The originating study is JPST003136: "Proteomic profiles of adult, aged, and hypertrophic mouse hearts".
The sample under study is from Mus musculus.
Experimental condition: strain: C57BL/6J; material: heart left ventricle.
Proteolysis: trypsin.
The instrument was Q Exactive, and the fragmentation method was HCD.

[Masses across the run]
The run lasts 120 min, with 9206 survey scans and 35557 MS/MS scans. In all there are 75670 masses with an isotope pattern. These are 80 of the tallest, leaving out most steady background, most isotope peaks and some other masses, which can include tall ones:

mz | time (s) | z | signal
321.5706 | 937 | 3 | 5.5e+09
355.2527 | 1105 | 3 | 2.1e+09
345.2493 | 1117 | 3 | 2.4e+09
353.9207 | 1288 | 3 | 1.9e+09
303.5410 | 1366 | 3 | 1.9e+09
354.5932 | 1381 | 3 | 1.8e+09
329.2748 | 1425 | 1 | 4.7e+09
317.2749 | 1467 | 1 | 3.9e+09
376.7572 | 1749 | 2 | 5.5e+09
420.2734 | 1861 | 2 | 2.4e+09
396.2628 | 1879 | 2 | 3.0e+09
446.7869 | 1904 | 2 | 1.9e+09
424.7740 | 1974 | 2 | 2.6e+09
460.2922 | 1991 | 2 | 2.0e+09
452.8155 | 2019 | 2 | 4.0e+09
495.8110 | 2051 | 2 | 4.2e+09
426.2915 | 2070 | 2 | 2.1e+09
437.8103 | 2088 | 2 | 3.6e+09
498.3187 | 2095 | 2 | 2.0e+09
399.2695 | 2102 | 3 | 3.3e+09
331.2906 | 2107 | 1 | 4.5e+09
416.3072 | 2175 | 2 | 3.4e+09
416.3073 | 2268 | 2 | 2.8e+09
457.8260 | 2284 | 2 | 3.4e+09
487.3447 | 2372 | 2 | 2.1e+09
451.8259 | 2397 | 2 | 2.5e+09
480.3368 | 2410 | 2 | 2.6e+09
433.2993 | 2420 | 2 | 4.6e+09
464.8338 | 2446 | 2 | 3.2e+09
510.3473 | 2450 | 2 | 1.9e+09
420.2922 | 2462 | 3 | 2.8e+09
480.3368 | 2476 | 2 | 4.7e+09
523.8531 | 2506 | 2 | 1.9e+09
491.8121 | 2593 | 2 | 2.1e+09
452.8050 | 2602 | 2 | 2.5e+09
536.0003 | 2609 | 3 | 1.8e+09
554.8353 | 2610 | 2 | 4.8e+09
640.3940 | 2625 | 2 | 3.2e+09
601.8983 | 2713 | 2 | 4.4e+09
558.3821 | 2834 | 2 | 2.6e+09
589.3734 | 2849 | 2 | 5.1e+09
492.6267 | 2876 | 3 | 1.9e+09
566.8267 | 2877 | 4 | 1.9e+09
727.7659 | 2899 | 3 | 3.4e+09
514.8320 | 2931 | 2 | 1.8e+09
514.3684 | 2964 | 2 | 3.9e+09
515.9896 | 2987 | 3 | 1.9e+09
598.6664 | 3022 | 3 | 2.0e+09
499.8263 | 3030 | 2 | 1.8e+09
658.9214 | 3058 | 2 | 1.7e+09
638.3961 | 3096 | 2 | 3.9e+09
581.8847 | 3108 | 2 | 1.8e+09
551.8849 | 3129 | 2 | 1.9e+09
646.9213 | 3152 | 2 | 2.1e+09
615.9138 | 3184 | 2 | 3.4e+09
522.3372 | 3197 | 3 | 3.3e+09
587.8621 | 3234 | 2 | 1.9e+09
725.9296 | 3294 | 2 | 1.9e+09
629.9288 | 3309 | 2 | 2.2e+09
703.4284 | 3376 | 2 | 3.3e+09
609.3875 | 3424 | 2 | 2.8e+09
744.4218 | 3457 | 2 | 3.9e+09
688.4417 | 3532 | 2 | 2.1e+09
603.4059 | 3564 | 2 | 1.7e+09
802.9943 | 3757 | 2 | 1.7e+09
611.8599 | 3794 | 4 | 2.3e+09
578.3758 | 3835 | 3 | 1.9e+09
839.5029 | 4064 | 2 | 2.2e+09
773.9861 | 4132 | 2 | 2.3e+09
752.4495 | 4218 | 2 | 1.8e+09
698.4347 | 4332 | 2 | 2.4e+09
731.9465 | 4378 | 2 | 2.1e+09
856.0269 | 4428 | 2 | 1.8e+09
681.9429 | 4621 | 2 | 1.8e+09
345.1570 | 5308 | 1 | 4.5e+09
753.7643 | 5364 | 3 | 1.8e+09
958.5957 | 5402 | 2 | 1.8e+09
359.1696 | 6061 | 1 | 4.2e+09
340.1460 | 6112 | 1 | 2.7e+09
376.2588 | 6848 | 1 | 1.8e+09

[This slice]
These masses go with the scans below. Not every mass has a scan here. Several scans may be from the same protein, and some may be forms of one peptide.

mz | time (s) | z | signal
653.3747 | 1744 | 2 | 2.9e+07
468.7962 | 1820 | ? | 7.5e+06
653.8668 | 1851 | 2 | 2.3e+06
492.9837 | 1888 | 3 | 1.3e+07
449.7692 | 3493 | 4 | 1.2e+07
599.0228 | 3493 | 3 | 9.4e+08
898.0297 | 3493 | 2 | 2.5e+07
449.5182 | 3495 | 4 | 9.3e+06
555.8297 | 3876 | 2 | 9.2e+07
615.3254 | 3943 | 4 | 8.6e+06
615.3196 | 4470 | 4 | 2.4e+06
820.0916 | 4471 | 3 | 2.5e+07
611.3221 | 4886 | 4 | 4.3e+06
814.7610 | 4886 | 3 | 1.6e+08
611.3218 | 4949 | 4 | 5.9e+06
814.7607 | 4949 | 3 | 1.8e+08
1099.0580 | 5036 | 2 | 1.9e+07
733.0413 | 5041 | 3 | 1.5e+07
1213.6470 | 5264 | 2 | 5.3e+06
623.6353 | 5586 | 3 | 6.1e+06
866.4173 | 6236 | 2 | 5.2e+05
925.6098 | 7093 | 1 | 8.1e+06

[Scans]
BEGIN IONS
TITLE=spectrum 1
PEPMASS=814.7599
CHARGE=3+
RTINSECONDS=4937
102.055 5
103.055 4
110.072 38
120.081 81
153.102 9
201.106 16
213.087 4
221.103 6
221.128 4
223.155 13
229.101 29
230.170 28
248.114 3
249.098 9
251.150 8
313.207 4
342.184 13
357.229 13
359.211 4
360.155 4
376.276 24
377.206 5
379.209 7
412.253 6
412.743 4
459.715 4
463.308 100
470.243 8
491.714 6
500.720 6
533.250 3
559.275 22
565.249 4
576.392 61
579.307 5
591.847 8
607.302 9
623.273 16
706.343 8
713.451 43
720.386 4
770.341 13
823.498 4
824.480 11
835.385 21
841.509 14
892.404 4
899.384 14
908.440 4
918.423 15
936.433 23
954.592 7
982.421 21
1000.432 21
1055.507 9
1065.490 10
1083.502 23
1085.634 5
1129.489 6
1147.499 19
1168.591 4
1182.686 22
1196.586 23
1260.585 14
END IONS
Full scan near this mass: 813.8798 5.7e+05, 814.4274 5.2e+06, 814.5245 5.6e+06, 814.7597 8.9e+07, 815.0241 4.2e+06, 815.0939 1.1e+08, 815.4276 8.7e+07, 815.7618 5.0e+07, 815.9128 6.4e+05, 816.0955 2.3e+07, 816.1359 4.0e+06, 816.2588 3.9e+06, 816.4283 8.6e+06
Likeliest peptide: (+229.16)-M(+15.99)MDFETFLPMLQHISK(+229.16) (90%) or (+229.16)-MM(+15.99)DFETFLPMLQHISK(+229.16) (5%)
Source protein: Myosin light chain 3 (Myl3, P09542)
Fragment annotation, assuming the first:
- y1, 376.28
- y2, 463.31
- y3, 576.39
- y4, 713.45
- y4^2, 357.23
- y5, 841.51
- y6, 954.59
- y7, 1085.63
- y8, 1182.69
- y8^2, 591.85
- b1, 377.21
- b3, 623.27
- b4, 770.34
- b5, 899.38
- b6, 1000.43
- b7, 1147.50
- b8, 1260.59
- y2-18^2, 223.16
- y5-18, 823.50
- y5-17, 824.48
- y5-18^2, 412.25
- y5-17^2, 412.74
- b3-64, 559.28
- b4-64, 706.34
- b5-64, 835.39
- b6-64, 936.43
- b6-18, 982.42
- b7-64, 1083.50
- b7-18, 1129.49
- b8-64, 1196.59
- PM-28 internal, 201.11
- PM internal, 229.10
- HI internal, 251.15
- LPM internal, 342.18
- LQH internal, 379.21
- PMLQ internal, 470.24
- PMLQH internal, 607.30
- PMLQHI internal, 720.39
- imm(E), 102.06
- imm(H), 110.07
- imm(F), 120.08
- whole tag, 230.17

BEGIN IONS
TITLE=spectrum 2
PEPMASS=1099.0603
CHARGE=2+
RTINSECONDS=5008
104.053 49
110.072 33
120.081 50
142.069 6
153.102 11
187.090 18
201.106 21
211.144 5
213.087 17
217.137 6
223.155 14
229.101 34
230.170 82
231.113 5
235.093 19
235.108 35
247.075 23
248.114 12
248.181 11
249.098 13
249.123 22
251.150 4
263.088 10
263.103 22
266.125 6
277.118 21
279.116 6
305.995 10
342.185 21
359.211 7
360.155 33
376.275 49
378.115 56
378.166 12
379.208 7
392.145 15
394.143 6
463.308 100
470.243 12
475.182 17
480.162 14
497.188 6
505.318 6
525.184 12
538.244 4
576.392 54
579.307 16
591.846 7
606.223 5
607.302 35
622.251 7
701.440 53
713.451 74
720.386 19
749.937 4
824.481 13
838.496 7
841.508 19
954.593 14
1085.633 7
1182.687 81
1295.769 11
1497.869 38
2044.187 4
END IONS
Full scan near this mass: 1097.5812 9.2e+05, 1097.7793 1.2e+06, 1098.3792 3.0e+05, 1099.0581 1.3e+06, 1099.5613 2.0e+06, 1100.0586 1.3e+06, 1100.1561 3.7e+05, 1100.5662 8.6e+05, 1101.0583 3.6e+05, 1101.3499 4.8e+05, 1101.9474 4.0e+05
Compared with scan 1, the neutral mass is about 245.15 Da lighter. The peaks in common include that scan's y2, y3, y4, y5, y6, y7, y8 and y8^2. Shifted by that mass: that scan's b3 to 378.12, b4 to 525.18.
Likeliest peptide: MMDFETFLPMLQHISK(+229.16) (99%)
Source protein: Myosin light chain 3 (Myl3, P09542)
Fragment annotation:
- y1, 376.28
- y2, 463.31
- y3, 576.39
- y4, 713.45
- y5, 841.51
- y6, 954.59
- y7, 1085.63
- y8, 1182.69
- y8^2, 591.85
- y9, 1295.77
- b2, 263.09
- b3, 378.12
- b4, 525.18
- y5-17, 824.48
- a2, 235.09
- a4, 497.19
- PM-28 internal, 201.11
- LP internal, 211.14
- HI-28 internal, 223.16
- PM internal, 229.10
- TF-18 internal, 231.11
- DF-28 internal, 235.11
- MD internal, 247.08
- TF internal, 249.12
- HI internal, 251.15
- DF internal, 263.10
- QH internal, 266.13
- FE internal, 277.12
- LPM internal, 342.19
- FET-18 internal, 360.16
- FET internal, 378.17
- LQH internal, 379.21
- DFE internal, 392.15
- MDF internal, 394.14
- PMLQ internal, 470.24
- PMLQH internal, 607.30
- PMLQHI internal, 720.39
- imm(M), 104.05
- imm(H), 110.07
- imm(F), 120.08
- whole tag, 230.17

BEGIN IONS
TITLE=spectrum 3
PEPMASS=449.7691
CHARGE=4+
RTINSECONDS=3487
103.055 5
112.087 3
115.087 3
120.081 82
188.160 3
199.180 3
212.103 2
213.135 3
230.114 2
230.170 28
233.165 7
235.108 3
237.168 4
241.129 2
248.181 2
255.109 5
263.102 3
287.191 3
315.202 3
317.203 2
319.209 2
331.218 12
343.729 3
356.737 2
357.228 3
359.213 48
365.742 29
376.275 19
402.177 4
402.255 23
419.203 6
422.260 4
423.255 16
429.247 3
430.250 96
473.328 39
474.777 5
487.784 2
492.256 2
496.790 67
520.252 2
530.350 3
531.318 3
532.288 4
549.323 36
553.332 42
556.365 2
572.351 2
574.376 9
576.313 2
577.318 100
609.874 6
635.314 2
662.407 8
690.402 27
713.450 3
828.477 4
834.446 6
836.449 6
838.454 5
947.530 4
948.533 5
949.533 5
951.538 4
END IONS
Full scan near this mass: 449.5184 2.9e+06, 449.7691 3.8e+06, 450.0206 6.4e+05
Likeliest peptide: (+229.16)-EAFLLFDRTPK(+229.16) selected as M+1 (99%)
Source protein: Myosin light chain 3 (Myl3, P09542)
Fragment annotation:
- y1, 376.28
- y2, 473.33
- y2^2, 237.17
- y3, 574.38
- y4^2, 365.74
- y5^2, 423.26
- y6^2, 496.79
- y7^2, 553.33
- y8^2, 609.87
- b1, 359.21
- b2, 430.25
- b3, 577.32
- b4, 690.40
- y3-18, 556.37
- y4-17, 713.45
- y4-18^2, 356.74
- y4-17^2, 357.23
- y5-17, 828.48
- y6-18^2, 487.78
- a1, 331.22
- a2, 402.26
- a3, 549.32
- a4, 662.41
- FD-28 internal, 235.11
- FD internal, 263.10
- FDR internal, 419.20
- FDRT internal, 520.25
- LFDR internal, 532.29
- imm(R-17), 112.09
- imm(F), 120.08
- whole tag, 230.17

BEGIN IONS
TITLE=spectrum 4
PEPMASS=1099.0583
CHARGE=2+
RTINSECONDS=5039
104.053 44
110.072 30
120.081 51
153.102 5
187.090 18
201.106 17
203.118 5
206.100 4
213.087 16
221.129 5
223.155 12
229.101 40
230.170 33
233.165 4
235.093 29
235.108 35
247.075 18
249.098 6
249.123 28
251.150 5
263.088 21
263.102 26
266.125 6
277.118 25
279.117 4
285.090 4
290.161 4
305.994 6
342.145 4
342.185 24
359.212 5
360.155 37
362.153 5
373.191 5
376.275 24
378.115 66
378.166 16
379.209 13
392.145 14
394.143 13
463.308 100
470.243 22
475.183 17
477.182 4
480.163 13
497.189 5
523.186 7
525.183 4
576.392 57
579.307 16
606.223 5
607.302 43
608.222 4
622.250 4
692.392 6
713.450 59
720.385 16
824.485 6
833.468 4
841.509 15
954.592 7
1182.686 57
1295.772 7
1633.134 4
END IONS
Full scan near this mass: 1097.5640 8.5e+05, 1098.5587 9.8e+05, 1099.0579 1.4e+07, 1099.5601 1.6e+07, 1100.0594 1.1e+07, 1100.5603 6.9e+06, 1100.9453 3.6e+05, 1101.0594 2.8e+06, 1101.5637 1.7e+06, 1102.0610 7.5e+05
Same precursor as scan 2. The peaks in common include that scan's y1, y2, y3, y4, y5, y6, y8 and y9.
Likeliest peptide: MMDFETFLPMLQHISK(+229.16) (99%)
Source protein: Myosin light chain 3 (Myl3, P09542)
Fragment annotation:
- y1, 376.28
- y2, 463.31
- y3, 576.39
- y4, 713.45
- y5, 841.51
- y6, 954.59
- y8, 1182.69
- y9, 1295.77
- b2, 263.09
- b3, 378.12
- b4, 525.18
- y5-17, 824.49
- a2, 235.09
- a4, 497.19
- PM-28 internal, 201.11
- TF-28 internal, 221.13
- HI-28 internal, 223.16
- PM internal, 229.10
- DF-28 internal, 235.11
- MD internal, 247.08
- TF internal, 249.12
- HI internal, 251.15
- DF internal, 263.10
- QH internal, 266.13
- FE internal, 277.12
- LPM internal, 342.19
- FET-18 internal, 360.16
- MLQ internal, 373.19
- FET internal, 378.17
- LQH internal, 379.21
- DFE internal, 392.15
- MDF internal, 394.14
- PMLQ internal, 470.24
- MDFE internal, 523.19
- PMLQH internal, 607.30
- PMLQHI internal, 720.39
- imm(M), 104.05
- imm(H), 110.07
- imm(F), 120.08
- whole tag, 230.17

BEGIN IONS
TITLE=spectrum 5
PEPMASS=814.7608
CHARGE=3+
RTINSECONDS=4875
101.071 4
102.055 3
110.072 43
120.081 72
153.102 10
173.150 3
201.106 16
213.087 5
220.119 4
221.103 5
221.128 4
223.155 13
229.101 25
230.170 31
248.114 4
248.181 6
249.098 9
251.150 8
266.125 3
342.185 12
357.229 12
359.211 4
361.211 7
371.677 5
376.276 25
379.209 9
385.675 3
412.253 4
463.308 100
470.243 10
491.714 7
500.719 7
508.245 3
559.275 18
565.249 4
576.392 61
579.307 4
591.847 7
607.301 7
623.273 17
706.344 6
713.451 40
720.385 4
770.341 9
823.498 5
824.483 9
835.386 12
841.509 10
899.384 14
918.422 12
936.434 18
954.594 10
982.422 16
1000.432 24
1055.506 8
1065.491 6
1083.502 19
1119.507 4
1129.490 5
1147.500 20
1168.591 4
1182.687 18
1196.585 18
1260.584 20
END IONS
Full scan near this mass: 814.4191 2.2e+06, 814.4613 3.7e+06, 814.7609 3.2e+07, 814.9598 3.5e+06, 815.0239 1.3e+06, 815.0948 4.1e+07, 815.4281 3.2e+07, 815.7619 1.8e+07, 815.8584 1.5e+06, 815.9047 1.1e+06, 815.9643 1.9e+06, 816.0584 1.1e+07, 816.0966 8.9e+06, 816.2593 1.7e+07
Same precursor as scan 1. A modification may sit on another residue here, which would move the fragments between the two sites. The peaks in common include that scan's y2, y3, y4, y4^2, y5, y6, y8 and y8^2.
Likeliest peptide: (+229.16)-MM(+15.99)DFETFLPMLQHISK(+229.16) (95%)
Source protein: Myosin light chain 3 (Myl3, P09542)
Fragment annotation:
- y1, 376.28
- y2, 463.31
- y3, 576.39
- y4, 713.45
- y4^2, 357.23
- y5, 841.51
- y6, 954.59
- y8, 1182.69
- y8^2, 591.85
- b1, 361.21
- b2, 508.25
- b3, 623.27
- b4, 770.34
- b5, 899.38
- b6, 1000.43
- b7, 1147.50
- b8, 1260.58
- y2-18^2, 223.16
- y5-18, 823.50
- y5-17, 824.48
- y5-18^2, 412.25
- b3-64, 559.28
- b4-64, 706.34
- b5-64, 835.39
- b6-64, 936.43
- b6-18, 982.42
- b7-64, 1083.50
- b7-18, 1129.49
- b8-64, 1196.59
- a7, 1119.51
- PM-28 internal, 201.11
- PM internal, 229.10
- HI internal, 251.15
- QH internal, 266.13
- LPM internal, 342.19
- LQH internal, 379.21
- PMLQ internal, 470.24
- PMLQH internal, 607.30
- PMLQHI internal, 720.39
- imm(Q), 101.07
- imm(E), 102.06
- imm(H), 110.07
- imm(F), 120.08
- whole tag, 230.17

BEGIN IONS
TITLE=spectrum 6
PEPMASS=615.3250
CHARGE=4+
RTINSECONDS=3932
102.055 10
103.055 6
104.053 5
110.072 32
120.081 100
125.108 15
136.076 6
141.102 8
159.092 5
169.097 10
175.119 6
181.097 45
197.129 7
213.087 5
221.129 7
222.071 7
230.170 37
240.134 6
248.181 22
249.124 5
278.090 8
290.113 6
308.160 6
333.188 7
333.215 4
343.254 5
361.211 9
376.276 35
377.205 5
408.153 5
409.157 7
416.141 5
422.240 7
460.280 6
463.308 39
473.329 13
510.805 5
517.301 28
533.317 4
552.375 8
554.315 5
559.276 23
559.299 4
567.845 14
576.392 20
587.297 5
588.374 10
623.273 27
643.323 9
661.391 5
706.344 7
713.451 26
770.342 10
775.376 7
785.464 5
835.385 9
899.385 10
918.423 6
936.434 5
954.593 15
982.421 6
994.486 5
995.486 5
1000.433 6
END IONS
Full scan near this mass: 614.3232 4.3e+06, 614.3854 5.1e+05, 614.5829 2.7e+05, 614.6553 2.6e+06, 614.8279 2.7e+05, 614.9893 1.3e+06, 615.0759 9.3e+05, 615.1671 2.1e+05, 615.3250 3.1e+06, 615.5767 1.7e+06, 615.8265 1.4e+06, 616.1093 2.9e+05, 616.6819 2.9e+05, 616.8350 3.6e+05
Relative to scan 5, this peptide measures about 16.01 Da heavier. Recurring here: that scan's b4, b5, b6, y1, y2, y3, y4 and y6.
Likeliest peptide: (+229.16)-MM(+15.99)DFETFLPM(+15.99)LQHISK(+229.16) (50%) or (+229.16)-M(+15.99)MDFETFLPM(+15.99)LQHISK(+229.16) (40%)
Source protein: Myosin light chain 3 (Myl3, P09542)
Fragment annotation, assuming the first:
- y1, 376.28
- y2, 463.31
- y3, 576.39
- y4, 713.45
- y6, 954.59
- b1, 361.21
- b3, 623.27
- b4, 770.34
- b5, 899.39
- b6, 1000.43
- b3-64, 559.28
- b4-64, 706.34
- b5-64, 835.39
- b6-64, 936.43
- b6-18, 982.42
- a1, 333.22
- TF-28 internal, 221.13
- TF internal, 249.12
- imm(E), 102.06
- imm(M), 104.05
- imm(H), 110.07
- imm(F), 120.08
- whole tag, 230.17

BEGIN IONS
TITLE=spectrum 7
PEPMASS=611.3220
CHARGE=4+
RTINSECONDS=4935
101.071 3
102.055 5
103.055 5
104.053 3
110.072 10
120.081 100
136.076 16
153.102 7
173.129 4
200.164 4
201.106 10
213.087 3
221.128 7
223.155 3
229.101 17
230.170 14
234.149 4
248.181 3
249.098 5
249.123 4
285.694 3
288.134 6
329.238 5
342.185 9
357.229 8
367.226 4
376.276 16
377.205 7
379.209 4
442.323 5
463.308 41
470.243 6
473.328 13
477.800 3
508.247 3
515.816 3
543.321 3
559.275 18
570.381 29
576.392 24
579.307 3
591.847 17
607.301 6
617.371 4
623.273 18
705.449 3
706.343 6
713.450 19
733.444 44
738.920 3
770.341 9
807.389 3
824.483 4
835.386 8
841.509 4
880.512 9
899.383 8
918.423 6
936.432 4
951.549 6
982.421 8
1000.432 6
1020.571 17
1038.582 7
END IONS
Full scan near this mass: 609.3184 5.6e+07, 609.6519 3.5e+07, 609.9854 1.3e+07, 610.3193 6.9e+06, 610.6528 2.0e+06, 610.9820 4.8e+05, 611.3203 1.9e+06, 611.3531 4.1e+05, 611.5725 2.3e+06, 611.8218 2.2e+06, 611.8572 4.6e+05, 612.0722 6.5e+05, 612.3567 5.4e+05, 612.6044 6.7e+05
Same neutral mass as scan 1, in a different charge state and at about the same time. Recurring here: scan 1's b6, y1, y2, y3, y4, y4^2, y5 and y8^2.
Likeliest peptide: (+229.16)-M(+15.99)MDFETFLPMLQHISK(+229.16) (90%) or (+229.16)-MM(+15.99)DFETFLPMLQHISK(+229.16) (10%)
Source protein: Myosin light chain 3 (Myl3, P09542)
Fragment annotation, assuming the first:
- y1, 376.28
- y2, 463.31
- y3, 576.39
- y4, 713.45
- y4^2, 357.23
- y5, 841.51
- y6^2, 477.80
- y7^2, 543.32
- y8^2, 591.85
- b1, 377.21
- b2, 508.25
- b3, 623.27
- b4, 770.34
- b5, 899.38
- b6, 1000.43
- y2-18^2, 223.16
- y5-17, 824.48
- b3-64, 559.28
- b4-64, 706.34
- b5-64, 835.39
- b6-64, 936.43
- b6-18, 982.42
- PM-28 internal, 201.11
- TF-28 internal, 221.13
- PM internal, 229.10
- TF internal, 249.12
- LPM internal, 342.19
- LQH internal, 379.21
- PMLQ internal, 470.24
- PMLQH internal, 607.30
- imm(Q), 101.07
- imm(E), 102.06
- imm(M), 104.05
- imm(H), 110.07
- imm(F), 120.08
- whole tag, 230.17

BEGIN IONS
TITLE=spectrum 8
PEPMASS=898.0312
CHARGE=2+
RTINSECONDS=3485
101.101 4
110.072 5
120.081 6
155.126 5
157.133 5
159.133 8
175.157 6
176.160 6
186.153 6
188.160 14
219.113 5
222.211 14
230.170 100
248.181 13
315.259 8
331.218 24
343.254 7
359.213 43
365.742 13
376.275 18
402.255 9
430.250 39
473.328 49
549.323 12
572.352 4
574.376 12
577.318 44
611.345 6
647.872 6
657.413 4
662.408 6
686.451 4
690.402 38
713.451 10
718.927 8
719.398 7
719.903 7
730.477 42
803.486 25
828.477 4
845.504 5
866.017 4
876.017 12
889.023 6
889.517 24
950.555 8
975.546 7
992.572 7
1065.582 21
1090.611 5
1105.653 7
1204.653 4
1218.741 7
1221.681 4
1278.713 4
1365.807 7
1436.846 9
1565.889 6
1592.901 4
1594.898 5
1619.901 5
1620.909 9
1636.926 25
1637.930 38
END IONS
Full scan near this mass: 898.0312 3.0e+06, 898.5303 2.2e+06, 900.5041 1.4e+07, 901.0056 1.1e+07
Likeliest peptide: (+229.16)-EAFLLFDRTPK(+229.16) (99%)
Source protein: Myosin light chain 3 (Myl3, P09542)
Fragment annotation:
- y1, 376.28
- y2, 473.33
- y3, 574.38
- y4, 730.48
- y5, 845.50
- y6, 992.57
- y7, 1105.65
- y8, 1218.74
- y9, 1365.81
- y10, 1436.85
- y10^2, 718.93
- b1, 359.21
- b2, 430.25
- b3, 577.32
- b4, 690.40
- b5, 803.49
- b6, 950.56
- b7, 1065.58
- b8, 1221.68
- b8^2, 611.35
- y4-17, 713.45
- y5-17, 828.48
- y6-17, 975.55
- b8-17, 1204.65
- a1, 331.22
- a2, 402.26
- a3, 549.32
- a4, 662.41
- p-18^2, 889.02
- p-17^2, 889.52
- AF internal, 219.11
- imm(F), 120.08
- whole tag, 230.17

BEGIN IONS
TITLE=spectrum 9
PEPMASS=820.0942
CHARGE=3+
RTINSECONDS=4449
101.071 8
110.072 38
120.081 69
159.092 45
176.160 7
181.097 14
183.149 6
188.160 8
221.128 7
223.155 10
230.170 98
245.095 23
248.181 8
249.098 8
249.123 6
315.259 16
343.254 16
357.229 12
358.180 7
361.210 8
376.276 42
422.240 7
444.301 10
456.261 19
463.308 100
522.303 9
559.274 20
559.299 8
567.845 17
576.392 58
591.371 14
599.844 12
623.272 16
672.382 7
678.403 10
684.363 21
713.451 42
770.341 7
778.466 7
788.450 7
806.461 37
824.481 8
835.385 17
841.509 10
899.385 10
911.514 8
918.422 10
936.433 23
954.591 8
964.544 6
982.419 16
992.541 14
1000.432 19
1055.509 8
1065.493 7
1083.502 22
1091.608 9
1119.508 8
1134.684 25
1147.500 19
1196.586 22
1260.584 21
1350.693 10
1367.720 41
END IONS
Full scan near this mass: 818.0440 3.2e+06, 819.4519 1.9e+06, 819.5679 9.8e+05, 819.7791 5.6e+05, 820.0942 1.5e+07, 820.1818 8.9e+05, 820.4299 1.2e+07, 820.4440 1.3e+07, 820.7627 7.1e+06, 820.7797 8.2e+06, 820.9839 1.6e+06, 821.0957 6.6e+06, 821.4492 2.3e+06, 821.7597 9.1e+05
Against scan 5, the neutral mass is about 16.00 Da heavier. Shared peaks include that scan's b8, y1, y2, y3, y4, y4^2, y5 and y6. Moved by the same mass, divided by the ion's charge: scan 5's y8^2 to 599.84.
Likeliest peptide: (+229.16)-MM(+15.99)DFETFLPM(+15.99)LQHISK(+229.16) (90%) or (+229.16)-M(+15.99)MDFETFLPM(+15.99)LQHISK(+229.16) (5%)
Source protein: Myosin light chain 3 (Myl3, P09542)
Fragment annotation, assuming the first:
- y1, 376.28
- y2, 463.31
- y3, 576.39
- y4, 713.45
- y4^2, 357.23
- y5, 841.51
- y6, 954.59
- y8^2, 599.84
- b1, 361.21
- b3, 623.27
- b4, 770.34
- b5, 899.39
- b6, 1000.43
- b7, 1147.50
- b8, 1260.58
- y2-18^2, 223.16
- y5-17, 824.48
- y8-64, 1134.68
- y8-64^2, 567.85
- b3-64, 559.27
- b5-64, 835.39
- b6-64, 936.43
- b6-18, 982.42
- b7-64, 1083.50
- b8-64, 1196.59
- a7, 1119.51
- TF-28 internal, 221.13
- PM(+15.99) internal, 245.10
- TF internal, 249.12
- LPM(+15.99) internal, 358.18
- imm(Q), 101.07
- imm(H), 110.07
- imm(F), 120.08
- whole tag, 230.17
Likely co-fragmented peptide: (+229.16)-ITFSQWVPLMDESYRK(+229.16) (3+, m/z 820.11): b2 444.30, b3 591.37, b4 678.40, b5 806.46, y5 911.51, b6 992.54, b7 1091.61, y9 1367.72

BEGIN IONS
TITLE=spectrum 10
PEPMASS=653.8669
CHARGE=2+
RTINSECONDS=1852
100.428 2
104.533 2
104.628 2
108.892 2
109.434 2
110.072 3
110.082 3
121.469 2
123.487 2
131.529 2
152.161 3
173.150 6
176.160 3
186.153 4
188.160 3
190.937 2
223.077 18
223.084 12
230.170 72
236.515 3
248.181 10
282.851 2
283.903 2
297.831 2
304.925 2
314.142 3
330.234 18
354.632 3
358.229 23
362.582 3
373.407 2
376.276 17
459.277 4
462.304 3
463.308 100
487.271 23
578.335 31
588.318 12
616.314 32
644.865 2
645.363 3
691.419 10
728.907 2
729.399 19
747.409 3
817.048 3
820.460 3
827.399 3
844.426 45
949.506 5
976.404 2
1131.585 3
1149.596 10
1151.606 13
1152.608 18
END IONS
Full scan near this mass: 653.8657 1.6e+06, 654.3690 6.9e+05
Likeliest peptide: (+229.16)-QEELN(+0.98)SK(+229.16) (99%)
Source protein: Myosin light chain 3 (Myl3, P09542)
Fragment annotation:
- y1, 376.28
- y2, 463.31
- y3, 578.34
- y4, 691.42
- y5, 820.46
- y6, 949.51
- b1, 358.23
- b2, 487.27
- b3, 616.31
- b4, 729.40
- b5, 844.43
- b5-17, 827.40
- a1, 330.23
- a2, 459.28
- a3, 588.32
- p-18^2, 644.87
- whole tag, 230.17
- p-18^2 13C, 645.36

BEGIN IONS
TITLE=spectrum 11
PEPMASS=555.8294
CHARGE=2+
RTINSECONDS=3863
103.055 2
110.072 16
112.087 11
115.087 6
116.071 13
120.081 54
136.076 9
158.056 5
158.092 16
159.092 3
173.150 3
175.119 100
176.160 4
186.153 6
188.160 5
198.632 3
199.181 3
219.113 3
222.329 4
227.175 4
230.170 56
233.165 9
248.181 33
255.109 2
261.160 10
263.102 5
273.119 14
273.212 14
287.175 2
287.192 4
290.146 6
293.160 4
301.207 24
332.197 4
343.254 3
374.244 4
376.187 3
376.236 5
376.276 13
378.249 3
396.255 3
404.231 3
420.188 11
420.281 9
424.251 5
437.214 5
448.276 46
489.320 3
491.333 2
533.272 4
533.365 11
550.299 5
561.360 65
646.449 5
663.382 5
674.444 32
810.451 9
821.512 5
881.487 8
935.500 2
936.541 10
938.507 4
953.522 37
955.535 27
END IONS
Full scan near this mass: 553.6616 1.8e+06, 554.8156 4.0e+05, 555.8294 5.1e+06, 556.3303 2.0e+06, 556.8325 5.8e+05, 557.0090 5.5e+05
Likeliest peptide: (+229.16)-AFLLFDR (99%)
Source protein: Myosin light chain 3 (Myl3, P09542) (or a close relative)
Fragment annotation:
- y1, 175.12
- y2, 290.15
- y3, 437.21
- y4, 550.30
- y5, 663.38
- y5^2, 332.20
- y6, 810.45
- b1, 301.21
- b2, 448.28
- b3, 561.36
- b4, 674.44
- b5, 821.51
- b6, 936.54
- y1-17, 158.09
- y2-17, 273.12
- y3-17, 420.19
- y4-17, 533.27
- a1, 273.21
- a2, 420.28
- a3, 533.37
- a4, 646.45
- LL-28 internal, 199.18
- LL internal, 227.18
- FL-28 internal, 233.17
- FL internal, 261.16
- FD internal, 263.10
- FLL internal, 374.24
- LFD internal, 376.19
- imm(R-17), 112.09
- imm(F), 120.08
- whole tag, 230.17

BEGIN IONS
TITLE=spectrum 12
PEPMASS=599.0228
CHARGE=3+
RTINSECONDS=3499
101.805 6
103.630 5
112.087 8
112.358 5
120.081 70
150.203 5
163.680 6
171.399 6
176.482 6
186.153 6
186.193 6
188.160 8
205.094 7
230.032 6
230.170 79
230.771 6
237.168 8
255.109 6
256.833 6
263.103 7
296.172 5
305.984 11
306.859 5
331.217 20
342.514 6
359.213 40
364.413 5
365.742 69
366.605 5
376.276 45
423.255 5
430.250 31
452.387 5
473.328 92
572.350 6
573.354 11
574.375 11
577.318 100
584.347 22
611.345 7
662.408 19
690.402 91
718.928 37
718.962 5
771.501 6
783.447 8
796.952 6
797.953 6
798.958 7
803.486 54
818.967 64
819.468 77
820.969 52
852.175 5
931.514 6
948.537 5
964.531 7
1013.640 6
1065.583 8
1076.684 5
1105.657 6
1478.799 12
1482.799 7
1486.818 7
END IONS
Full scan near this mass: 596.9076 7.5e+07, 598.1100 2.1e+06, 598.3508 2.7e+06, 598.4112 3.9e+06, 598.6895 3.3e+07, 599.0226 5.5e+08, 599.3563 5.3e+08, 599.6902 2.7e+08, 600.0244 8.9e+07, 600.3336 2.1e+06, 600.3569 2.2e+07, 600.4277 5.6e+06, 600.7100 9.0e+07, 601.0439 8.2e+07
The same neutral mass as scan 8, in a different charge state and at about the same time. Shared peaks include scan 8's b5, b7, b8^2, y1, y2, y3, y7 and y10^2.
Likeliest peptide: (+229.16)-EAFLLFDRTPK(+229.16) (99%)
Source protein: Myosin light chain 3 (Myl3, P09542)
Fragment annotation:
- y1, 376.28
- y2, 473.33
- y2^2, 237.17
- y3, 574.38
- y4^2, 365.74
- y5^2, 423.26
- y7, 1105.66
- y10^2, 718.93
- b1, 359.21
- b2, 430.25
- b3, 577.32
- b4, 690.40
- b5, 803.49
- b7, 1065.58
- b8^2, 611.35
- a1, 331.22
- a4, 662.41
- FD internal, 263.10
- imm(R-17), 112.09
- imm(F), 120.08
- whole tag, 230.17

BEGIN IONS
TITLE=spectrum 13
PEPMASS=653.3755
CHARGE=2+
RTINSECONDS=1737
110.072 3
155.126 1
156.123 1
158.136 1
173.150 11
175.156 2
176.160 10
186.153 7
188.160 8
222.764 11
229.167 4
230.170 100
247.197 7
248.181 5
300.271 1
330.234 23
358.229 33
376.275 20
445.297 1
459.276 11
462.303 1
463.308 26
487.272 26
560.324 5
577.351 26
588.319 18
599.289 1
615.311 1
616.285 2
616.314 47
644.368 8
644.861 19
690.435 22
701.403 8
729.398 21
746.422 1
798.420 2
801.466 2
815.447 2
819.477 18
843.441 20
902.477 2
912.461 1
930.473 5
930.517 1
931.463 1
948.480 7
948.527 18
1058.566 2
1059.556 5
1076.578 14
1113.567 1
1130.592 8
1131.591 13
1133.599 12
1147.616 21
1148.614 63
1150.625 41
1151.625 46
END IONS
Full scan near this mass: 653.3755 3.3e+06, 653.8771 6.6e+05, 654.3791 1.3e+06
Against scan 10, the neutral mass is about 0.98 Da lighter. The peaks in common include that scan's b1, b2, b3, b4, y1 and y2. Shifted by that mass: scan 10's b5 to 843.44, y3 to 577.35, y4 to 690.44, y5 to 819.48, y6 to 948.53.
Likeliest peptide: (+229.16)-QEELNSK(+229.16) (99%)
Source protein: Myosin light chain 3 (Myl3, P09542)
Fragment annotation:
- y1, 376.28
- y2, 463.31
- y3, 577.35
- y4, 690.44
- y5, 819.48
- y6, 948.53
- b1, 358.23
- b2, 487.27
- b3, 616.31
- b4, 729.40
- b5, 843.44
- b6, 930.47
- y2-18, 445.30
- y3-17, 560.32
- y5-18, 801.47
- y6-18, 930.52
- b3-17, 599.29
- b6-18, 912.46
- a1, 330.23
- a2, 459.28
- a3, 588.32
- a4, 701.40
- a5, 815.45
- a6, 902.48
- p-18^2, 644.37
- p-17^2, 644.86
- whole tag, 230.17

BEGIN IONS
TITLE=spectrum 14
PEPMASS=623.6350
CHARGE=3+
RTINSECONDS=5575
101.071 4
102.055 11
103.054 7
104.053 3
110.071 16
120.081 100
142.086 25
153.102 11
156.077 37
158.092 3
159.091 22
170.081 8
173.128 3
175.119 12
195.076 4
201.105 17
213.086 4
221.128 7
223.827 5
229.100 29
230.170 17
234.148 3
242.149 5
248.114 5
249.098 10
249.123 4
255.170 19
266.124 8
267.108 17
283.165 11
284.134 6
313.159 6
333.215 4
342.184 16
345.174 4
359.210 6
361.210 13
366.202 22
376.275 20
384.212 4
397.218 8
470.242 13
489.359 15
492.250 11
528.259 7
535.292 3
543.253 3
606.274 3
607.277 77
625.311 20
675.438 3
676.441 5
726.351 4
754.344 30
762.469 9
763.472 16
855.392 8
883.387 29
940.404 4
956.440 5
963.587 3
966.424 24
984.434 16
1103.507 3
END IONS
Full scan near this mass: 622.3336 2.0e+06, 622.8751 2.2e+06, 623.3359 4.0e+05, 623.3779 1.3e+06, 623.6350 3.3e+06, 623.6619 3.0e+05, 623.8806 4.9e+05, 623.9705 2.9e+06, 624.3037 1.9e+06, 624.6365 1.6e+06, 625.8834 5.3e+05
Likeliest peptide: (+229.16)-MMDFETFLPMLQH (99%)
Source protein: Myosin light chain 3 (Myl3, P09542)
Fragment annotation:
- y1, 156.08
- y2, 284.13
- y3, 397.22
- y4, 528.26
- y5, 625.31
- y5^2, 313.16
- b1, 361.21
- b2, 492.25
- b3, 607.28
- b4, 754.34
- b5, 883.39
- b6, 984.43
- y2-18, 266.12
- y2-17, 267.11
- b6-18, 966.42
- a1, 333.22
- a4, 726.35
- a5, 855.39
- a6, 956.44
- PM-28 internal, 201.11
- TF-28 internal, 221.13
- PM internal, 229.10
- LQ internal, 242.15
- TF internal, 249.12
- LPM internal, 342.18
- PMLQ internal, 470.24
- imm(Q), 101.07
- imm(E), 102.06
- imm(M), 104.05
- imm(H), 110.07
- imm(F), 120.08
- whole tag, 230.17

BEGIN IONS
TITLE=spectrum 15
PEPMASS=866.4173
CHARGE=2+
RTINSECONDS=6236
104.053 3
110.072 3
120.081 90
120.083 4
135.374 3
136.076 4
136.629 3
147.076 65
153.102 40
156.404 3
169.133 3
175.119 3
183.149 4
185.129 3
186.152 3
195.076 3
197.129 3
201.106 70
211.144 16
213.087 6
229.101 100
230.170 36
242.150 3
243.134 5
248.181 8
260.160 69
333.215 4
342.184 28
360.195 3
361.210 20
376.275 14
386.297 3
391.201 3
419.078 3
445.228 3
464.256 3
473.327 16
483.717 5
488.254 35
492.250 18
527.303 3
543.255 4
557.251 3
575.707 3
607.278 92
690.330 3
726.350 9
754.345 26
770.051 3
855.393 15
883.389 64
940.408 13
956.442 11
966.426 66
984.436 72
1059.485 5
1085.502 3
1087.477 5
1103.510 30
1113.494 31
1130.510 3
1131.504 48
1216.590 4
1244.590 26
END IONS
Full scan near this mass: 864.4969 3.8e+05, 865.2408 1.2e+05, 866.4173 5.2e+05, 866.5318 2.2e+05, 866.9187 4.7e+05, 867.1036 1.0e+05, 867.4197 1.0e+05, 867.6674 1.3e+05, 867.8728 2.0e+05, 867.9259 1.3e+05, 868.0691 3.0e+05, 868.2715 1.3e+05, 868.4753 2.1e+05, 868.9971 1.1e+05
Against scan 14, the neutral mass is about 137.06 Da lighter. Shared peaks include scan 14's b1, b2, b3, b4, b5 and b6. Moved by the same mass: scan 14's y2 to 147.08 (y1 here), y3 to 260.16 (y2 here), y4 to 391.20 (y3 here), y5 to 488.25 (y4 here).
Likeliest peptide: (+229.16)-MMDFETFLPMLQ (99%)
Source protein: Myosin light chain 3 (Myl3, P09542)
Fragment annotation:
- y1, 147.08
- y2, 260.16
- y3, 391.20
- y4, 488.25
- b1, 361.21
- b2, 492.25
- b3, 607.28
- b4, 754.35
- b5, 883.39
- b6, 984.44
- b7, 1131.50
- b8, 1244.59
- y2-18, 242.15
- y2-17, 243.13
- b6-18, 966.43
- b7-18, 1113.49
- a1, 333.22
- a2, 464.26
- a4, 726.35
- a5, 855.39
- a6, 956.44
- a7, 1103.51
- a8, 1216.59
- LP-28 internal, 183.15
- PM-28 internal, 201.11
- LP internal, 211.14
- PM internal, 229.10
- LPM internal, 342.18
- imm(M), 104.05
- imm(F), 120.08
- whole tag, 230.17

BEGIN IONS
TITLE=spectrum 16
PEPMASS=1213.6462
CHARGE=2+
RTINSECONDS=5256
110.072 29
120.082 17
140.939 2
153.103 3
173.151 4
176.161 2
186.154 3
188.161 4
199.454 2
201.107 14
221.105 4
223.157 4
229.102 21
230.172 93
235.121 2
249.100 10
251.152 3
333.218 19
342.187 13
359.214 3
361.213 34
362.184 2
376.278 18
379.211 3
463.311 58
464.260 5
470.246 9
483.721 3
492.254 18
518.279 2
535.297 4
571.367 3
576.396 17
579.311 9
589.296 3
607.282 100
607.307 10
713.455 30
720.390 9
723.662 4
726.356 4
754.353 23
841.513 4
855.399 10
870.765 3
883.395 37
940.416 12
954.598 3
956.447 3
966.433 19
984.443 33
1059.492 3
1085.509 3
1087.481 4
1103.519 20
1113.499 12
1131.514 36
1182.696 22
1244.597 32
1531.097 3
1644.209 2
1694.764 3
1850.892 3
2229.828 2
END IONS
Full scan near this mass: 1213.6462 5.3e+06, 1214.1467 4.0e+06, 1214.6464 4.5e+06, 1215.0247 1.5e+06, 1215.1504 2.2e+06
Compared with scan 2, the neutral mass is about 229.17 Da heavier. The peaks in common include scan 2's y1, y2, y3, y4, y5, y6 and y8. Shifted by that mass: scan 2's b2 to 492.25, b3 to 607.28, b4 to 754.35.
Likeliest peptide: (+229.16)-MMDFETFLPMLQHISK(+229.16) (90%)
Source protein: Myosin light chain 3 (Myl3, P09542)
Fragment annotation:
- y1, 376.28
- y2, 463.31
- y3, 576.40
- y4, 713.46
- y5, 841.51
- y6, 954.60
- y8, 1182.70
- b1, 361.21
- b2, 492.25
- b3, 607.28
- b4, 754.35
- b5, 883.40
- b6, 984.44
- b7, 1131.51
- b8, 1244.60
- b13, 1850.89
- b6-18, 966.43
- b7-18, 1113.50
- a1, 333.22
- a2, 464.26
- a4, 726.36
- a5, 855.40
- a6, 956.45
- a7, 1103.52
- PM-28 internal, 201.11
- HI-28 internal, 223.16
- PM internal, 229.10
- HI internal, 251.15
- LPM internal, 342.19
- LQH internal, 379.21
- PMLQ internal, 470.25
- PMLQH internal, 607.31
- PMLQHI internal, 720.39
- imm(H), 110.07
- imm(F), 120.08
- whole tag, 230.17

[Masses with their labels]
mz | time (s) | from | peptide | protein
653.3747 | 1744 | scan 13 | (+229.16)-QEELNSK(+229.16) | Myl3
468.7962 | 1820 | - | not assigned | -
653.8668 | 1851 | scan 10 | (+229.16)-QEELN(+0.98)SK(+229.16) | Myl3
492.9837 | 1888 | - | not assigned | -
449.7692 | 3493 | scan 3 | (+229.16)-EAFLLFDRTPK(+229.16) selected as M+1 | Myl3
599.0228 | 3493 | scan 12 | (+229.16)-EAFLLFDRTPK(+229.16) | Myl3
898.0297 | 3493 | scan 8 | (+229.16)-EAFLLFDRTPK(+229.16) | Myl3
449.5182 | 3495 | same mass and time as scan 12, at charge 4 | (+229.16)-EAFLLFDRTPK(+229.16) | Myl3
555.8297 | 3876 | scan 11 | (+229.16)-AFLLFDR | Myl3 (or a close relative)
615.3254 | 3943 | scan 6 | (+229.16)-MM(+15.99)DFETFLPM(+15.99)LQHISK(+229.16) (site uncertain) | Myl3
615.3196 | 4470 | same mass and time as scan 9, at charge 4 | (+229.16)-MM(+15.99)DFETFLPM(+15.99)LQHISK(+229.16) (site uncertain) | Myl3
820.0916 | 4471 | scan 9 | (+229.16)-MM(+15.99)DFETFLPM(+15.99)LQHISK(+229.16) (site uncertain) | Myl3
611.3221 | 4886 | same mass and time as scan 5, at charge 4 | (+229.16)-MM(+15.99)DFETFLPMLQHISK(+229.16) | Myl3
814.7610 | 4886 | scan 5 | (+229.16)-MM(+15.99)DFETFLPMLQHISK(+229.16) | Myl3
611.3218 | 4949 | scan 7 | (+229.16)-M(+15.99)MDFETFLPMLQHISK(+229.16) (site uncertain) | Myl3
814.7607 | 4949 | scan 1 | (+229.16)-M(+15.99)MDFETFLPMLQHISK(+229.16) (site uncertain) | Myl3
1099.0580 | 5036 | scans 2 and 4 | MMDFETFLPMLQHISK(+229.16) | Myl3
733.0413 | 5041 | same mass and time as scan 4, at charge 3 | MMDFETFLPMLQHISK(+229.16) | Myl3
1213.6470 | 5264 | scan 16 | (+229.16)-MMDFETFLPMLQHISK(+229.16) | Myl3
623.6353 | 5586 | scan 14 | (+229.16)-MMDFETFLPMLQH | Myl3
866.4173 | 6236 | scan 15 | (+229.16)-MMDFETFLPMLQ | Myl3
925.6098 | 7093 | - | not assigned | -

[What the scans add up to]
- Scans 1, 2, 3, 4, 5, 6, 7, 8, 9, 10, 11, 12, 13, 14, 15 and 16: 6 peptides of Myosin light chain 3 (Myl3, P09542). These scans cover residues 65-75 and 110-132 of its 204 residues. 1 of the peptides could also come from a close relative.